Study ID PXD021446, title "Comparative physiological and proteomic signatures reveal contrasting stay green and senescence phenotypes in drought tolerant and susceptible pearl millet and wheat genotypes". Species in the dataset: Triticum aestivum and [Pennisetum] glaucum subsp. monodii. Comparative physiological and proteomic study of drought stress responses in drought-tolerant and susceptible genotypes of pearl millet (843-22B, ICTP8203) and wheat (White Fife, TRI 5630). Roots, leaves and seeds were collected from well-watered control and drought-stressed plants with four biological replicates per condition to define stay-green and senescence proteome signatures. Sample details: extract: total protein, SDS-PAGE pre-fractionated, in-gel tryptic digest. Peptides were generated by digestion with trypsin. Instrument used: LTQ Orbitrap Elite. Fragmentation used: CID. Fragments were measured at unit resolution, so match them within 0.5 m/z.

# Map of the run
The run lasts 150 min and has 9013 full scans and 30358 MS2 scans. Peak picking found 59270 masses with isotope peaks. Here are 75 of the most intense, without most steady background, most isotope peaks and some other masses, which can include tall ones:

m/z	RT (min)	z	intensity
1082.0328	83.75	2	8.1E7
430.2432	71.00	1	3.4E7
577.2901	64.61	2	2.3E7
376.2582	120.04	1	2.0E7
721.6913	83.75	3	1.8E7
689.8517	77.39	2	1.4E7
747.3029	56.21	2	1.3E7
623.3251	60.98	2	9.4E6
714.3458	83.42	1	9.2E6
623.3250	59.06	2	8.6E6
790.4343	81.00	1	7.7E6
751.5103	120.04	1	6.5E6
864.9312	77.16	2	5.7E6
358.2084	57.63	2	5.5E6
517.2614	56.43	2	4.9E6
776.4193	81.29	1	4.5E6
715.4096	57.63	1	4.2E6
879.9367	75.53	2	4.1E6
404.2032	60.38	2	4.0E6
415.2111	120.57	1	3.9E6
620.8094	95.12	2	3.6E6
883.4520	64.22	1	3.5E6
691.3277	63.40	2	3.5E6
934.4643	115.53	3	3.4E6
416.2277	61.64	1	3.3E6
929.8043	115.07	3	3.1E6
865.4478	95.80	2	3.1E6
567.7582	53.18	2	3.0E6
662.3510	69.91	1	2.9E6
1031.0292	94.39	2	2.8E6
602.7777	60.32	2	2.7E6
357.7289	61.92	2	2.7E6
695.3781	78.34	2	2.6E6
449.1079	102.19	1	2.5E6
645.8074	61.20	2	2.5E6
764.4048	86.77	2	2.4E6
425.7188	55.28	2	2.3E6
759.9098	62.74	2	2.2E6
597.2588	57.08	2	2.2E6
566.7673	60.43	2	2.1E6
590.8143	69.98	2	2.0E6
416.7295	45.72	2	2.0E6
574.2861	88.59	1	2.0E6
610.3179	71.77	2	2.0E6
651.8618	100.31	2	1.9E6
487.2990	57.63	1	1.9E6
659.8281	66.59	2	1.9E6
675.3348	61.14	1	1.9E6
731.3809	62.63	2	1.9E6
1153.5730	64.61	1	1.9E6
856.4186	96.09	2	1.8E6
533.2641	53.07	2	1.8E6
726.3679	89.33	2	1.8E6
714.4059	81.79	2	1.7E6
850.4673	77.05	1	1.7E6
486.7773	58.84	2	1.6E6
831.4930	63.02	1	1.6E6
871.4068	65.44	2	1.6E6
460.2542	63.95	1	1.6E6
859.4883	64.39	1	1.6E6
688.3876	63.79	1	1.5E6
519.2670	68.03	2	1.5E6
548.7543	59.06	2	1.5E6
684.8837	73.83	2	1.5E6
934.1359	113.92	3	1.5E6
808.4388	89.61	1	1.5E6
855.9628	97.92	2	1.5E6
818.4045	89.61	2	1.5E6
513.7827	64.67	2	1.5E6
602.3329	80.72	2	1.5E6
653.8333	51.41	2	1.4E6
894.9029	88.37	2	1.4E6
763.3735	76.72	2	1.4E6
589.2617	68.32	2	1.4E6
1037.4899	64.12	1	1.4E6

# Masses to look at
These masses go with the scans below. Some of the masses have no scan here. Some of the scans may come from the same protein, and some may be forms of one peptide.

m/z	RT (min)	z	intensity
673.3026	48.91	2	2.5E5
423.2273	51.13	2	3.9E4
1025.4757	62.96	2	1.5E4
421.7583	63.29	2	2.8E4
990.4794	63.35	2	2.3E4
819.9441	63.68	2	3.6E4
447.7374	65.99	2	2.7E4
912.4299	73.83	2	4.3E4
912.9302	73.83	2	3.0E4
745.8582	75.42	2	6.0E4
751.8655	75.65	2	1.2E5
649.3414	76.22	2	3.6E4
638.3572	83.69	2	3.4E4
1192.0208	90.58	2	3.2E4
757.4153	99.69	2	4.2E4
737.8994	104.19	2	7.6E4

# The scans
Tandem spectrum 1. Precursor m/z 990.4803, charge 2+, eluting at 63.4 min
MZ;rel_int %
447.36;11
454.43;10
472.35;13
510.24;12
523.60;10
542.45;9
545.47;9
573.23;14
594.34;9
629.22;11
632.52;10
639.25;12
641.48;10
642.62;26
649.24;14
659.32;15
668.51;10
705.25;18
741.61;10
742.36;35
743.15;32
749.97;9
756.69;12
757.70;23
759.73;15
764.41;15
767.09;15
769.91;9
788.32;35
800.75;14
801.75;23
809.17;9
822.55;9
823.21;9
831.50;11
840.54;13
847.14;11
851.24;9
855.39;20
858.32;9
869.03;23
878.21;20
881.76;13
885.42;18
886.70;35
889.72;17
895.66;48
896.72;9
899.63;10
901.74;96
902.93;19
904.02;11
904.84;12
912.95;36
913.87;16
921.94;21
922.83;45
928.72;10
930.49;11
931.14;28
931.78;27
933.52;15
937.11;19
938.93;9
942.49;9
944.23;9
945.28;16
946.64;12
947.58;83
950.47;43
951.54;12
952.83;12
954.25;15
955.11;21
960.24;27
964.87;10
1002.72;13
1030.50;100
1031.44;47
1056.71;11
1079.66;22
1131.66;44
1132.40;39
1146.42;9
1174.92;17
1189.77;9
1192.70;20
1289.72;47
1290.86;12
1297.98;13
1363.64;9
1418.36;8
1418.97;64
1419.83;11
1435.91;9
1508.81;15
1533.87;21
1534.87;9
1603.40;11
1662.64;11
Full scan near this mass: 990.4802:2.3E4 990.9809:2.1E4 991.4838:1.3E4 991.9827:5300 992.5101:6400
Fragment annotation:
447.36	y4
950.47	y9
1079.66	y10
1192.70	y11
1508.81	y14
472.35	b4
573.23	b5
788.32	b7
901.74	b8
1030.50	b9
1131.66	b10
1289.72	b12
1418.97	b13
1533.87	b14
895.66	b16++
454.43	b4-H2O
632.52	a6
831.50	y8-H2O or b15++
902.93	b8 iso1
951.54	y9 iso1
1031.44	b9 iso1
1290.86	b12 iso1
1419.83	b13 iso1
1534.87	b14 iso1
Proposed sequence: RTTLTSQIETGTEDQQAT (prob. 99%)

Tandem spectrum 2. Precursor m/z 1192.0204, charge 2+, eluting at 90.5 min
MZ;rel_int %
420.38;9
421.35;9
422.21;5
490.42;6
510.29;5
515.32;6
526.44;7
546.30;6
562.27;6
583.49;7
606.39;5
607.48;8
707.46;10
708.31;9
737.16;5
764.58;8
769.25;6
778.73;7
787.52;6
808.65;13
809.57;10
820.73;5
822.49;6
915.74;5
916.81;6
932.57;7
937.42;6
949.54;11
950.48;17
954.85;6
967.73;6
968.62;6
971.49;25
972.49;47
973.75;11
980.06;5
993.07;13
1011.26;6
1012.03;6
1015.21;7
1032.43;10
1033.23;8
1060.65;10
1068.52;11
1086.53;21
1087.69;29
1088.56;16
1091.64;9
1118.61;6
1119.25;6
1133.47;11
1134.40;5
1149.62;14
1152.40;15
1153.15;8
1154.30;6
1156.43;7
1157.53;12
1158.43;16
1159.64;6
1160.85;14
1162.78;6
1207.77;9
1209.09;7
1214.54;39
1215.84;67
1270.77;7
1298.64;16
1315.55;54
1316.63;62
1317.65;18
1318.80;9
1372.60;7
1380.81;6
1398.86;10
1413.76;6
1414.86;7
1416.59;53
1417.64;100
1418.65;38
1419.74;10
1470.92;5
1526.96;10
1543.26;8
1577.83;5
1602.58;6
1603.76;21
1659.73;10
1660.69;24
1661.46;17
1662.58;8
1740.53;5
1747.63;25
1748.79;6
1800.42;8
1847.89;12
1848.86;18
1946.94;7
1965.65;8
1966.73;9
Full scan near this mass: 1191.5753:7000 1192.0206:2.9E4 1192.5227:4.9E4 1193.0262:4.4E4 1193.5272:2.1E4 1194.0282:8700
Fragment annotation:
420.38	y4
606.39	y5
707.46	y6
971.49	y8
1086.53	y9
1157.53	y10
1214.54	y11
1315.55	y12
1416.59	y13
1602.58	y14
1659.73	y15
1847.89	y17
1068.52	b10
1298.64	y12-NH3
949.54	b9-H2O
Proposed sequence: YTVGDTSGWTTGADYTTWASDK (prob. 99%)

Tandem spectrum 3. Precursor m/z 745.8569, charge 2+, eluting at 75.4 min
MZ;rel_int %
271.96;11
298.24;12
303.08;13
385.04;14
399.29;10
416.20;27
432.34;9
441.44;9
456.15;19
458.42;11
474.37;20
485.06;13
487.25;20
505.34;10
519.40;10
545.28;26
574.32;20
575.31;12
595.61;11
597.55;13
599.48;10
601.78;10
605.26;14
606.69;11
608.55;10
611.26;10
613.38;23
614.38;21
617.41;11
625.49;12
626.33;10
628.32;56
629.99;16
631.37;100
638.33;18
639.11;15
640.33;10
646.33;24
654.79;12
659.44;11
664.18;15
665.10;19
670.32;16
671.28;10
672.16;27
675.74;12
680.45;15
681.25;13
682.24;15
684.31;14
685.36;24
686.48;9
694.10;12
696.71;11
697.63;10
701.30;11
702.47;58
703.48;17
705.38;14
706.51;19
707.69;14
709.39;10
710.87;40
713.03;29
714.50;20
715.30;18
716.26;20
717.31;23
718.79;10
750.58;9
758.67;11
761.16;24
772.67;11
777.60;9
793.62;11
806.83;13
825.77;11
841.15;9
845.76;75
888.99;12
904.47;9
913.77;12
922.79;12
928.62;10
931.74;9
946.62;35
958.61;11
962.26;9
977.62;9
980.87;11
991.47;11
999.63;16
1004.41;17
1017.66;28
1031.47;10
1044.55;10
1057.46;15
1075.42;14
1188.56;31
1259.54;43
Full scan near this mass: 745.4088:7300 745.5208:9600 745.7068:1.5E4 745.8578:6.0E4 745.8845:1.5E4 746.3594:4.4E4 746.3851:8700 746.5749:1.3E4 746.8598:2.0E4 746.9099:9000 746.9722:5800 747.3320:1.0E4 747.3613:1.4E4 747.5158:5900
Fragment annotation:
303.08	y3
416.20	y4
487.25	y5
574.32	y6
631.37	y7
845.76	y9
946.62	y10
1017.66	y11
545.28	b6
646.33	b7
1004.41	b11
1075.42	b12
1188.56	b13
1259.54	b14
298.24	b3-H2O
456.15	b5-H2O
628.32	b7-H2O
1057.46	b12-H2O
Proposed sequence: (ac)-ASDSAATVDGSALAGR (prob. 99%)

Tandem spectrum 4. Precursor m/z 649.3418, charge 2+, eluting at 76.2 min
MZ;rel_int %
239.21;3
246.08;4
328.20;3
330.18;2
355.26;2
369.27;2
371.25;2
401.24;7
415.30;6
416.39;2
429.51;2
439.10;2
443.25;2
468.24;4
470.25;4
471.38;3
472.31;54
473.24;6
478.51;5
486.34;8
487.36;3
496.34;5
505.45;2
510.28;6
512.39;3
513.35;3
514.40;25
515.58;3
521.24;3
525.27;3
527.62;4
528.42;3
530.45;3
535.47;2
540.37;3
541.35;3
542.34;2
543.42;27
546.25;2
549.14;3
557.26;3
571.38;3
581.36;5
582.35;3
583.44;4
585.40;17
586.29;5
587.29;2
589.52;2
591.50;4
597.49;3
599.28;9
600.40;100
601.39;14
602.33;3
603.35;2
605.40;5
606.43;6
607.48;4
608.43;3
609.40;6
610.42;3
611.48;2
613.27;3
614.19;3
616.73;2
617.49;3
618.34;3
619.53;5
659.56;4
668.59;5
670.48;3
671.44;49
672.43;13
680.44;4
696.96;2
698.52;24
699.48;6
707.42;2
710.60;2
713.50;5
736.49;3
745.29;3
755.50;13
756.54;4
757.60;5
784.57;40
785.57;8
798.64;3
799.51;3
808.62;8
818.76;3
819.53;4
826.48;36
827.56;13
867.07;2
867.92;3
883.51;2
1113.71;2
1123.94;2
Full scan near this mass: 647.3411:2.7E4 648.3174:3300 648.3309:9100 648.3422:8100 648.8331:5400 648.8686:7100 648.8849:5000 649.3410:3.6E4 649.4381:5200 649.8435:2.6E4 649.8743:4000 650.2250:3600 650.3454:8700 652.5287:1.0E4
Fragment annotation:
472.31	y4
543.42	y5
600.40	y6
671.44	y7
784.57	y8
883.51	y9
1113.71	y11
415.30	b4
514.40	b5
698.52	b7
755.50	b8
826.48	b9
496.34	b5-H2O
609.40	b6-H2O
680.44	b7-H2O
808.62	b9-H2O
486.34	a5
416.39	b4 iso1
473.24	y4 iso1
515.58	b5 iso1
601.39	y6 iso1
672.43	y7 iso1
699.48	b7 iso1
756.54	b8 iso1
785.57	y8 iso1
827.56	b9 iso1
Proposed sequence: AIDDVLAGAPEAR (prob. 99%)

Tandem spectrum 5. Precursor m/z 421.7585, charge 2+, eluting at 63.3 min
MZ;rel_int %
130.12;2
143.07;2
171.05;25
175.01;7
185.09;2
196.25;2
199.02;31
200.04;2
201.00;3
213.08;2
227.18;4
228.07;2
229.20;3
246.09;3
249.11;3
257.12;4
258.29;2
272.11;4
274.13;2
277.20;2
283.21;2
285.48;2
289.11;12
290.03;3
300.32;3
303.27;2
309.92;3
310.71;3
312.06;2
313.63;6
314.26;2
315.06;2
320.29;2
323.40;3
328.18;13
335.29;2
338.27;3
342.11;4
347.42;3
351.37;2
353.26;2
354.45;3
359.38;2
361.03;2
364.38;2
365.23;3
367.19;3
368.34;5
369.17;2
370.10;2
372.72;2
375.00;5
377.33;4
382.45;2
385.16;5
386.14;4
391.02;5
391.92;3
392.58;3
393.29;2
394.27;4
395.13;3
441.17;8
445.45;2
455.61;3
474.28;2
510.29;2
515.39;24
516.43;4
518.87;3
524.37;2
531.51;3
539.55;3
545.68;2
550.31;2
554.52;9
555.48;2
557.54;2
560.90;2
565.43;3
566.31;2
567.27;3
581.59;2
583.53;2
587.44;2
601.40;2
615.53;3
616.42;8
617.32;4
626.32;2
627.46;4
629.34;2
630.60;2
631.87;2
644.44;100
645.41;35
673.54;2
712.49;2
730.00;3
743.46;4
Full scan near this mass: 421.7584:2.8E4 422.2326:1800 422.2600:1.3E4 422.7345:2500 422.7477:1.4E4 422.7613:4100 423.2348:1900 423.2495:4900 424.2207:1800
Fragment annotation:
289.11	y2
515.39	y4
644.44	y5
743.46	y6
199.02	b2
328.18	b3
441.17	b4
554.52	b5
626.32	y5-H2O
171.05	a2
516.43	y4 iso1
555.48	b5 iso1
645.41	y5 iso1
Proposed sequence: VVELLNR (prob. 99%)

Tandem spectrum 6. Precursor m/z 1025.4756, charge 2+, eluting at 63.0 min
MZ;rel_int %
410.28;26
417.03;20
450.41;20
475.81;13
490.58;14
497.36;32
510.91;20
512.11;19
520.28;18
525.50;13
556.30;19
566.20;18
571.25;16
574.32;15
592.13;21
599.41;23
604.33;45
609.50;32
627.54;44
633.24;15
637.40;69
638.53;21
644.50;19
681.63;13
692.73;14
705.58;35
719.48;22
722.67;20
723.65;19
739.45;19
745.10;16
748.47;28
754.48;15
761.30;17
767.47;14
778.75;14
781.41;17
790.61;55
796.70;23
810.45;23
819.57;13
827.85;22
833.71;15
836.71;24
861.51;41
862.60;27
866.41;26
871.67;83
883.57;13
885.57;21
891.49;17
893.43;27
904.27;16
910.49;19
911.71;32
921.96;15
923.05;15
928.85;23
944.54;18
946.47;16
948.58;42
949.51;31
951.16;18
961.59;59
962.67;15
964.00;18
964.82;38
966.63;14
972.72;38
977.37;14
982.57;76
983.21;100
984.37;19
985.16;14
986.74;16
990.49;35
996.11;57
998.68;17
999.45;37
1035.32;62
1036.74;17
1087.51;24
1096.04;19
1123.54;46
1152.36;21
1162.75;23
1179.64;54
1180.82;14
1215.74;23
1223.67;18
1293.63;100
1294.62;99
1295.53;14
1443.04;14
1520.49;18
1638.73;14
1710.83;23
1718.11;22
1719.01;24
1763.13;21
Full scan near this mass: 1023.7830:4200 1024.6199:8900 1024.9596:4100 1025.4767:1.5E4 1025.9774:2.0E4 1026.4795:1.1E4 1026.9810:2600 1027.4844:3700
Fragment annotation:
604.33	y5
719.48	y6
790.61	y7
861.51	y8
948.58	y9
1035.32	y10
1179.64	y12
1293.63	y13
644.50	b7
871.67	b9
739.45	b8-H2O
910.49	b10-H2O
862.60	y8 iso1
949.51	y9 iso1
1180.82	y12 iso1
1294.62	y13 iso1
Proposed sequence: STGGLNNINGSSSAADSNDLR (prob. 99%)

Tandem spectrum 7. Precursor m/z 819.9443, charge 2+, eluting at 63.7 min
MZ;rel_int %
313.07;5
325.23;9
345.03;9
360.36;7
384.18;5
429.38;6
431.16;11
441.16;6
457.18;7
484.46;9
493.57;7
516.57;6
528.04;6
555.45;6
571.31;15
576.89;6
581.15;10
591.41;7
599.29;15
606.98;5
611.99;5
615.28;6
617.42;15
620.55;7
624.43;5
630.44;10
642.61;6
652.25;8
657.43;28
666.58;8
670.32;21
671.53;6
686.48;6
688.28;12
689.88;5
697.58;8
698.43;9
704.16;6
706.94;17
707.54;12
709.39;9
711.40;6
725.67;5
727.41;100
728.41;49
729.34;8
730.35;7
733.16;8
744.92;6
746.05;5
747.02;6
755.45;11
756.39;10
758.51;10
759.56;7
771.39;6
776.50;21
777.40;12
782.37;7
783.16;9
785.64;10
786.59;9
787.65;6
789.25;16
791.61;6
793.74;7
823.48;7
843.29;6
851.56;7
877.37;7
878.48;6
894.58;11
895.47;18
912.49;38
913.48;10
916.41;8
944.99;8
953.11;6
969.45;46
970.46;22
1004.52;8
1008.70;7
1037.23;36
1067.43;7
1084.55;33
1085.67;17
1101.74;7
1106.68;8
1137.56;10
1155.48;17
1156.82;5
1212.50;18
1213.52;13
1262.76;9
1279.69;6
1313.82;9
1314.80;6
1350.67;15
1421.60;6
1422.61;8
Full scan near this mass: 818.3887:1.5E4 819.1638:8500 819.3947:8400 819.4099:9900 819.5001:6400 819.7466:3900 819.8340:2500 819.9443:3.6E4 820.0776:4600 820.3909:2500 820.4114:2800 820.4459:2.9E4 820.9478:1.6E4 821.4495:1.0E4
Fragment annotation:
431.16	y5
630.44	y7
912.49	y10
969.45	y11
1084.55	y12
1155.48	y13
1212.50	y14
657.43	y15++
706.94	y16++
555.45	b6
670.32	b7
1279.69	b14
1350.67	b15
1421.60	b16
1067.43	y12-NH3
1137.56	y13-H2O
652.25	b7-H2O
823.48	b9-H2O
709.39	b8-H2O or y8-H2O
727.41	y8 or b8
895.47	b10-NH3 or y10-NH3
913.48	y10 iso1
970.46	y11 iso1
1085.67	y12 iso1
1213.52	y14 iso1
Proposed sequence: LLVTGADGNAPAQAAAAK (prob. 99%)

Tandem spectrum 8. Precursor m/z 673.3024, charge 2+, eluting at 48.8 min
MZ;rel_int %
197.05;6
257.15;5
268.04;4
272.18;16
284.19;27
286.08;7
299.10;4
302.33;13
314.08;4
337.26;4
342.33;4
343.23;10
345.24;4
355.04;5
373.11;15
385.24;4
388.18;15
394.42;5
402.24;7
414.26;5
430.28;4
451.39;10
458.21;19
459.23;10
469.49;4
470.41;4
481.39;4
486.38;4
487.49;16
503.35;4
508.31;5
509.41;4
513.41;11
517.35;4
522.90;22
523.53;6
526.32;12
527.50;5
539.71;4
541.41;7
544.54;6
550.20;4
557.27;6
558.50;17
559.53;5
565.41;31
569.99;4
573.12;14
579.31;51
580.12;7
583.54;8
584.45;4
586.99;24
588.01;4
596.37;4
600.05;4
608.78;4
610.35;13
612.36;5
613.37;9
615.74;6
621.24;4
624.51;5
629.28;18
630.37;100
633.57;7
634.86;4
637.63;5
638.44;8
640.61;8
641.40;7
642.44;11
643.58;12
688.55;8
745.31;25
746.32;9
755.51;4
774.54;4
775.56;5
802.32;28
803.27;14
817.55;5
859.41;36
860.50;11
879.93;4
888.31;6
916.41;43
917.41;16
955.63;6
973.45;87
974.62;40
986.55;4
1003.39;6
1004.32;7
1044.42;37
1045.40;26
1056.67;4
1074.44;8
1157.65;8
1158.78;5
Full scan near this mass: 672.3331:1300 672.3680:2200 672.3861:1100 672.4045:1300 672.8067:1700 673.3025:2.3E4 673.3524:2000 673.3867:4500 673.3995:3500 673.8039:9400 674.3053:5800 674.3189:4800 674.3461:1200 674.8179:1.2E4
Fragment annotation:
272.18	y2
343.23	y3
458.21	y4
573.12	y5
745.31	y7
802.32	y8
859.41	y9
916.41	y10
973.45	y11
1044.42	y12
522.90	y12++
1157.65	y13
579.31	y13++
430.28	b5
888.31	b11
1003.39	b12
1074.44	b13
284.19	b3-H2O
526.32	b7-H2O
345.24	a4
402.24	a5
373.11	b4 or y7++
527.50	b7-H2O iso1
746.32	y7 iso1
803.27	y8 iso1
860.50	y9 iso1
917.41	y10 iso1
974.62	y11 iso1
1045.40	y12 iso1
1158.78	y13 iso1
Proposed sequence: STIAGGGGGDDDAPR (prob. 99%)

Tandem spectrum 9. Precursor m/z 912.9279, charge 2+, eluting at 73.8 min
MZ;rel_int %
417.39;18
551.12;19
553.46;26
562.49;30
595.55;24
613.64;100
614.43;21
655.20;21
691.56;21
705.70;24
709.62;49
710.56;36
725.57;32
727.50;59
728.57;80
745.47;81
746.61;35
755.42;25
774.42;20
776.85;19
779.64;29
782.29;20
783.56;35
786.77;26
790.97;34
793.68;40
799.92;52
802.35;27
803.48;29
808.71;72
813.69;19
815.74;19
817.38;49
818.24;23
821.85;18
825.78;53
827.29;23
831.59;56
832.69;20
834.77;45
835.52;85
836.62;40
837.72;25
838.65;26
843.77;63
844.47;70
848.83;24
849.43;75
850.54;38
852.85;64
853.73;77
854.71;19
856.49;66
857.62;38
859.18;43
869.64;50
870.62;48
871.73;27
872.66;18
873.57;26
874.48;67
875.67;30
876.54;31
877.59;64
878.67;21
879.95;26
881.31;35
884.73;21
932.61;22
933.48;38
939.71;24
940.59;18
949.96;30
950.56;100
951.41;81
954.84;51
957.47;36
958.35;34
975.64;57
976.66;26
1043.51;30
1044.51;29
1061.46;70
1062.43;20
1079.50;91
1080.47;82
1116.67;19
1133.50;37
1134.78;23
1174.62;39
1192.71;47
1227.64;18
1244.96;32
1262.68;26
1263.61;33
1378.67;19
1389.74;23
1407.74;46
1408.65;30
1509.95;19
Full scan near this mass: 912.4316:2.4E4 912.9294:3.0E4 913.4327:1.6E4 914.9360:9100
Fragment annotation:
849.43	y8
950.56	y9
1079.50	y10
1192.71	y11
1407.74	y13
417.39	b4
745.47	b7
874.48	b8
975.64	b9
1262.68	b12
774.42	y7-H2O
727.50	b7-H2O
856.49	b8-H2O
1116.67	b11-NH3
746.61	b7 iso1
850.54	y8 iso1
857.62	b8-H2O iso1
875.67	b8 iso1
976.66	b9 iso1
1408.65	y13 iso1
Proposed sequence: TTLTSQIETGTEDQQAT via the M+1 peak (prob. 90%)

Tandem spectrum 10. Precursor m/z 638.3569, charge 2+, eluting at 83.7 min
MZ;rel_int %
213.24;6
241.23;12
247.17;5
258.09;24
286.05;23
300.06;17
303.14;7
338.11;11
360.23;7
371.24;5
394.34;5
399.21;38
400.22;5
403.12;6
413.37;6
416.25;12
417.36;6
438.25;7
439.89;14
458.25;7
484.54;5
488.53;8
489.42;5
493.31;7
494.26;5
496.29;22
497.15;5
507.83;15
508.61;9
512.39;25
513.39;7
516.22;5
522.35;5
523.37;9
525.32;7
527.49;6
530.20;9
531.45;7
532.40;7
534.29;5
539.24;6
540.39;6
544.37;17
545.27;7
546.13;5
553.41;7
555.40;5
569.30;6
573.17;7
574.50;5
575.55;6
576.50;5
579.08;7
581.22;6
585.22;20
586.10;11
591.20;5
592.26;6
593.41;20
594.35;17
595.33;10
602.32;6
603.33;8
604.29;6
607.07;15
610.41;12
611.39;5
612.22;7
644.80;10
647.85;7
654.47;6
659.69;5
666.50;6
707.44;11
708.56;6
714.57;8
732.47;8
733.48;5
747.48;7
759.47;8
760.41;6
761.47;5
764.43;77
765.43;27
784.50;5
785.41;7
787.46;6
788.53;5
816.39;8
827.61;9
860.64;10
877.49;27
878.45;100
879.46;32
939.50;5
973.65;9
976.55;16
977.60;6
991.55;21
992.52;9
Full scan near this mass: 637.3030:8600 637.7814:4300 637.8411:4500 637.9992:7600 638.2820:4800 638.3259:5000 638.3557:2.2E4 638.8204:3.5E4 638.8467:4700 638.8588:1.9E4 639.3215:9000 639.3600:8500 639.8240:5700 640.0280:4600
Fragment annotation:
303.14	y2
416.25	y3
544.37	y4
707.44	y5
764.43	y6
877.49	y7
976.55	y8
300.06	b3
399.21	b4
512.39	b5
569.30	b6
732.47	b7
973.65	b9
371.24	a4
400.22	b4 iso1
513.39	b5 iso1
708.56	y5 iso1
765.43	y6 iso1
977.60	y8 iso1
Proposed sequence: DAIVLGYQLQR (prob. 99%)

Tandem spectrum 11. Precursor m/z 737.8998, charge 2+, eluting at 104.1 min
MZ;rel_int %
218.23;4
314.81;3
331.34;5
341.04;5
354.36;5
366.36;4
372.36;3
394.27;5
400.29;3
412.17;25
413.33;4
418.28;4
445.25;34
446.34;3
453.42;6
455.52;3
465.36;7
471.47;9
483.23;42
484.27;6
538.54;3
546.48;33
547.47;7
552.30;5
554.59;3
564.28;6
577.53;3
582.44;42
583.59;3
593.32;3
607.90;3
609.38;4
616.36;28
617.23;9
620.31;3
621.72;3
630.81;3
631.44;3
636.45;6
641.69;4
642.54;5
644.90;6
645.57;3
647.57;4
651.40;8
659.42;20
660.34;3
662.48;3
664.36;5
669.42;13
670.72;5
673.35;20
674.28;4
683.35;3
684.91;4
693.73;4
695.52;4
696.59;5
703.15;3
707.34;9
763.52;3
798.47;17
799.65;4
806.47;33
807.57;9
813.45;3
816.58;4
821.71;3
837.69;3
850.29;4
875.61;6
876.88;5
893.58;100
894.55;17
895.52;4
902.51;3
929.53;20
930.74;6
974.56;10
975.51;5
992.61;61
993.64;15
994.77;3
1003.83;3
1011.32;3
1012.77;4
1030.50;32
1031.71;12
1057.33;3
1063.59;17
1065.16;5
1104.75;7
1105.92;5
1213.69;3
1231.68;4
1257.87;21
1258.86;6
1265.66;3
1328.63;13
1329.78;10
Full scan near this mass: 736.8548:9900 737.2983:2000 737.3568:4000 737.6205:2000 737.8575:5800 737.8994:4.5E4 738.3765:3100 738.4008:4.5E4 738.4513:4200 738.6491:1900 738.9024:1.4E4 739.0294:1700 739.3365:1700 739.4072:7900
Fragment annotation:
218.23	y2
331.34	y3
445.25	y4
546.48	y5
659.42	y6
806.47	y7
893.58	y8
992.61	y9
1063.59	y10
1231.68	y12
616.36	y12++
644.90	y13++
673.35	y14++
412.17	b5
483.23	b6
582.44	b7
669.42	b8
929.53	b10
1030.50	b11
1328.63	b14
875.61	y8-H2O
974.56	y9-H2O
1213.69	y12-H2O
394.27	b5-H2O
564.28	b7-H2O
651.40	b8-H2O
798.47	b9-H2O
413.33	b5 iso1
446.34	y4 iso1
484.27	b6 iso1
547.47	y5 iso1
583.59	b7 iso1
660.34	y6 iso1
799.65	b9-H2O iso1
807.57	y7 iso1
894.55	y8 iso1
993.64	y9 iso1
1329.78	b14 iso1
Proposed sequence: (ac)-SGGPAAVSFLTNIAK (prob. 99%)

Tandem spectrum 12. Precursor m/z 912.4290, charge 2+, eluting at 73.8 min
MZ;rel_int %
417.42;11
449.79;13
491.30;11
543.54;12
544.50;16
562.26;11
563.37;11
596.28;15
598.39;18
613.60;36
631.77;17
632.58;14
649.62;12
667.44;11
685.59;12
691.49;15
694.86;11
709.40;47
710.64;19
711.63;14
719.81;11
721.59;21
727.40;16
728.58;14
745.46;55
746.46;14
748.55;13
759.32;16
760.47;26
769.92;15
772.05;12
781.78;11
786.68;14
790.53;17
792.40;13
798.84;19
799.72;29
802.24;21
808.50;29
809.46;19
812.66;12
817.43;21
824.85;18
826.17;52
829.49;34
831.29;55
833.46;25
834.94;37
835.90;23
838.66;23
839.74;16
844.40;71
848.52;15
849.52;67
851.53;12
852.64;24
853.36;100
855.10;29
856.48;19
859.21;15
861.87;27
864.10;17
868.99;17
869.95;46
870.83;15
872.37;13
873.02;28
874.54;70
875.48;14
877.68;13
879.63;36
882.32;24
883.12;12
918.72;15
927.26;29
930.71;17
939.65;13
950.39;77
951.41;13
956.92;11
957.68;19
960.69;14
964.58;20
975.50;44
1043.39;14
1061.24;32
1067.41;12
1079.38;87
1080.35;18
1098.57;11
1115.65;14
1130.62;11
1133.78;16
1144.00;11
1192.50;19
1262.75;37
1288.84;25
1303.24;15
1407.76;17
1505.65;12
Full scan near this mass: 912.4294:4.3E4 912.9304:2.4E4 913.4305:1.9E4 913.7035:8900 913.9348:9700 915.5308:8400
Compared with scan 1, the neutral mass is about 156.10 Da lighter. Recurring here: that scan's y9, y10 and y11. Shifted by that mass: that scan's b5 to 417.42 (b4 here), b8 to 745.46 (b7 here), b9 to 874.54 (b8 here), b10 to 975.50 (b9 here), b12 to 1133.78 (b11 here).
Fragment annotation:
562.26	y5
691.49	y6
792.40	y7
849.52	y8
950.39	y9
1079.38	y10
1192.50	y11
1407.76	y13
417.42	b4
745.46	b7
874.54	b8
975.50	b9
1133.78	b11
1262.75	b12
1505.65	b14
727.40	b7-H2O
856.48	b8-H2O
1115.65	b11-H2O
746.46	b7 iso1
875.48	b8 iso1
951.41	y9 iso1
1080.35	y10 iso1
Proposed sequence: TTLTSQIETGTEDQQAT (prob. 99%)

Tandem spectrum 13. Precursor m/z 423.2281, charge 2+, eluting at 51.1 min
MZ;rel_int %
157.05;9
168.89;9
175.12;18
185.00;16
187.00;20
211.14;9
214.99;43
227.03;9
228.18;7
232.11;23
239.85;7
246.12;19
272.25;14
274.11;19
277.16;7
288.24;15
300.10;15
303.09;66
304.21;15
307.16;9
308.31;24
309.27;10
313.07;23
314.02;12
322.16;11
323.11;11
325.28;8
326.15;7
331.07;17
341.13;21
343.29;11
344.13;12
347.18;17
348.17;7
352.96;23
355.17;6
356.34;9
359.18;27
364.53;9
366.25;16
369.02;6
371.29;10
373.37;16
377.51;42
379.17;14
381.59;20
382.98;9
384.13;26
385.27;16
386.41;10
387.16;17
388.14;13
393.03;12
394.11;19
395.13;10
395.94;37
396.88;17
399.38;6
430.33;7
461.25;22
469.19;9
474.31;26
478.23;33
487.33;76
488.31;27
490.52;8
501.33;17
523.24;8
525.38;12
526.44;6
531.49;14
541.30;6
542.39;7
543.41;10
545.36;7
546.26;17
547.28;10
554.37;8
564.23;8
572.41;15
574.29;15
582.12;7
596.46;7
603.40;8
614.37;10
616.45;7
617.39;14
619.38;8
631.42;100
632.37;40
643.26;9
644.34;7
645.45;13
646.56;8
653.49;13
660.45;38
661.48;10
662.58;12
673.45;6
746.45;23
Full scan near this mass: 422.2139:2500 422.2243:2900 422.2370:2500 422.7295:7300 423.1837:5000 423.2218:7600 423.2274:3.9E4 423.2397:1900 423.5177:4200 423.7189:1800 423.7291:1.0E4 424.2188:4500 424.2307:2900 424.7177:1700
Compared with scan 3, this peptide measures about 645.26 Da lighter. Recurring here: scan 3's y3, y5, y6 and y7. Moved by the same mass: that scan's b11 to 359.18 (b4 here), b12 to 430.33 (b5 here), b14 to 614.37 (b7 here).
Fragment annotation:
175.12	y1
232.11	y2
303.09	y3
487.33	y5
574.29	y6
631.42	y7
746.45	y8
214.99	b2
359.18	b4
430.33	b5
614.37	b7
341.13	b4-H2O
596.46	b7-H2O
488.31	y5 iso1
632.37	y7 iso1
Proposed sequence: VDGSALAGR (prob. 99%)

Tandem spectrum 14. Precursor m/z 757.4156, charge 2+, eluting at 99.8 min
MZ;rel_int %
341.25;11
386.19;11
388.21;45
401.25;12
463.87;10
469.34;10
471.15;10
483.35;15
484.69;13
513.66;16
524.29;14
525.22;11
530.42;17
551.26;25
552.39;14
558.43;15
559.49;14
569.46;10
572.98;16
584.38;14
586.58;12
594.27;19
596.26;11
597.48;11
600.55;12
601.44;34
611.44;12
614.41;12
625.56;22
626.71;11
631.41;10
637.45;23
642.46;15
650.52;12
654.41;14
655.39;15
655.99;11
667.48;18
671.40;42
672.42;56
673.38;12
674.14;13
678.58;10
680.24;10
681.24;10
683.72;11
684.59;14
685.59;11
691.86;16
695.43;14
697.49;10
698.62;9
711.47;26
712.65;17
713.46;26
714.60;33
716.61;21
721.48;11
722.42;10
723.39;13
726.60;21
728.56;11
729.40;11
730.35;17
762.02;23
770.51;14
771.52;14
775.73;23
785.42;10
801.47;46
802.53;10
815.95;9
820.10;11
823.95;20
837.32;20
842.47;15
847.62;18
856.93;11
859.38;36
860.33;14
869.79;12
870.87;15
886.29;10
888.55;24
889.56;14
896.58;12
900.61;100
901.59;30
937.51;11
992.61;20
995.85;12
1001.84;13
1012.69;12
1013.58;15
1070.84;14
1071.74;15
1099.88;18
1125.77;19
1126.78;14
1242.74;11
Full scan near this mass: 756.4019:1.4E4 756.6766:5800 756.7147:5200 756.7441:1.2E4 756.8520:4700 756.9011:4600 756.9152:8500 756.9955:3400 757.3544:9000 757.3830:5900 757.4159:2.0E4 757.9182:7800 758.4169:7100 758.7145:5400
Fragment annotation:
530.42	y4
601.44	y5
672.42	y6
801.47	y7
900.61	y8
1013.58	y9
614.41	b6
713.46	b7
842.47	b8
584.38	y5-NH3
654.41	y6-H2O
483.35	b5-H2O
695.43	b7-H2O
401.25	y3 or y7++
673.38	y6 iso1
802.53	y7 iso1
901.59	y8 iso1
Proposed sequence: SLDQGIVEAAELLR (prob. 99%)

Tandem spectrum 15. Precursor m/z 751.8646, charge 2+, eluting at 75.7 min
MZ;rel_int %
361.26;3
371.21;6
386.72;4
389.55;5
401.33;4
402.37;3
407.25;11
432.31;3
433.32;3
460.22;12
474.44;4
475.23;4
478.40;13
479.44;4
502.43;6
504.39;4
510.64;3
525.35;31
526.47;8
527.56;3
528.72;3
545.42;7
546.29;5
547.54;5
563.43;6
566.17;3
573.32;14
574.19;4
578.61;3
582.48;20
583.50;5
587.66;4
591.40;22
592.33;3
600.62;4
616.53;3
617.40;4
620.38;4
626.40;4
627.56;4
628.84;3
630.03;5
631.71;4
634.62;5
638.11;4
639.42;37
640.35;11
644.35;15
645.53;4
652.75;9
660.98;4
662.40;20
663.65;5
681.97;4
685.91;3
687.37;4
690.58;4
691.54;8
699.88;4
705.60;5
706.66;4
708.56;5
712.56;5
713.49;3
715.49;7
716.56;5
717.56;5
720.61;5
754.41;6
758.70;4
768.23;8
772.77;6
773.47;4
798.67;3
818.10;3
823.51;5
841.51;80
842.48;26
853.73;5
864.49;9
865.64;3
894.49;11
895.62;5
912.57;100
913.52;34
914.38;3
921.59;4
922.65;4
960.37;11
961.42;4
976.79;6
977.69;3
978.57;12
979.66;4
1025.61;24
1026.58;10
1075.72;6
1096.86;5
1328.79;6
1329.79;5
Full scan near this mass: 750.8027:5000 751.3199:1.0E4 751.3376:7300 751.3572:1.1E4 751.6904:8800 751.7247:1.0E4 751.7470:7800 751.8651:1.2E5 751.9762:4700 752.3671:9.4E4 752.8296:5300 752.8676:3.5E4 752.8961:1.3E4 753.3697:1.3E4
Fragment annotation:
525.35	y5
582.48	y6
639.42	y7
754.41	y8
841.51	y9
912.57	y10
1025.61	y11
407.25	b4
478.40	b5
591.40	b6
662.40	b7
864.49	b9
921.59	b10
978.57	b11
1328.79	b15
823.51	y9-H2O
894.49	y10-H2O
460.22	b5-H2O
573.32	b6-H2O
644.35	b7-H2O
960.37	b11-H2O
563.43	a6
479.44	b5 iso1
526.47	y5 iso1
574.19	b6-H2O iso1
583.50	y6 iso1
592.33	b6 iso1
640.35	y7 iso1
645.53	b7-H2O iso1
842.48	y9 iso1
865.64	b9 iso1
913.52	y10 iso1
961.42	b11-H2O iso1
979.66	b11 iso1
1026.58	y11 iso1
1329.79	b15 iso1
Proposed sequence: SGFDALASDGGPGPVR (prob. 99%)

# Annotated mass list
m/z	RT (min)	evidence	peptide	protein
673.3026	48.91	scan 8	STIAGGGGGDDDAPR	RNA-binding protein 8A (W5AKQ3)
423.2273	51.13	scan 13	VDGSALAGR	2-hydroxyacyl-CoA lyase (A0A3B6ENW8)
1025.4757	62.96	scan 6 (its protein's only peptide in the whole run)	STGGLNNINGSSSAADSNDLR	Uncharacterized protein (A0A1D5XAT0) (rests on one peptide)
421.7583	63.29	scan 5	VVELLNR	2-hydroxyacyl-CoA lyase (A0A3B6ENW8)
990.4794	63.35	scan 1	RTTLTSQIETGTEDQQAT	Uncharacterized protein (A0A9R1JIH6)
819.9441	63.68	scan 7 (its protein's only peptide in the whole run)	LLVTGADGNAPAQAAAAK	4-coumarate--CoA ligase (A0A7H4LRE4) (rests on one peptide)
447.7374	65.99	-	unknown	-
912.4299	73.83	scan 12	TTLTSQIETGTEDQQAT	Uncharacterized protein (A0A9R1JIH6)
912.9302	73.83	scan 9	TTLTSQIETGTEDQQAT via the M+1 peak	Uncharacterized protein (A0A9R1JIH6)
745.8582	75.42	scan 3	(ac)-ASDSAATVDGSALAGR	2-hydroxyacyl-CoA lyase (A0A3B6ENW8)
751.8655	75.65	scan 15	SGFDALASDGGPGPVR	RNA-binding protein 8A (W5AKQ3)
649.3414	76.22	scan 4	AIDDVLAGAPEAR	Uncharacterized protein (A0A9R1JIH6)
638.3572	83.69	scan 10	DAIVLGYQLQR	L-arabinokinase (A0A9R1IHD6)
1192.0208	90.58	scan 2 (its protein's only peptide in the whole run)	YTVGDTSGWTTGADYTTWASDK	Phytocyanin domain-containing protein (A0A9R1MYY0) (rests on one peptide)
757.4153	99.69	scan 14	SLDQGIVEAAELLR	2-hydroxyacyl-CoA lyase (A0A3B6ENW8)
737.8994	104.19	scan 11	(ac)-SGGPAAVSFLTNIAK	Prohibitin (A0A9R1JH86)

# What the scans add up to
- Scans 1, 4, 9 and 12: 3 peptides of Uncharacterized protein (CAMPLR22A2D_LOCUS4408, A0A9R1JIH6, Triticum aestivum). These scans cover residues 105-117 and 434-451 of its 451 residues.
- Scans 3, 5, 13 and 14: 4 peptides of 2-hydroxyacyl-CoA lyase (LOC123063247, A0A3B6ENW8, Triticum aestivum). These scans cover residues 2-17, 202-215 and 331-337 of its 573 residues.
- Scans 8 and 15: 2 peptides of RNA-binding protein 8A (LOC123180367, W5AKQ3, Triticum aestivum). These scans cover residues 41-55 and 83-98 of its 209 residues.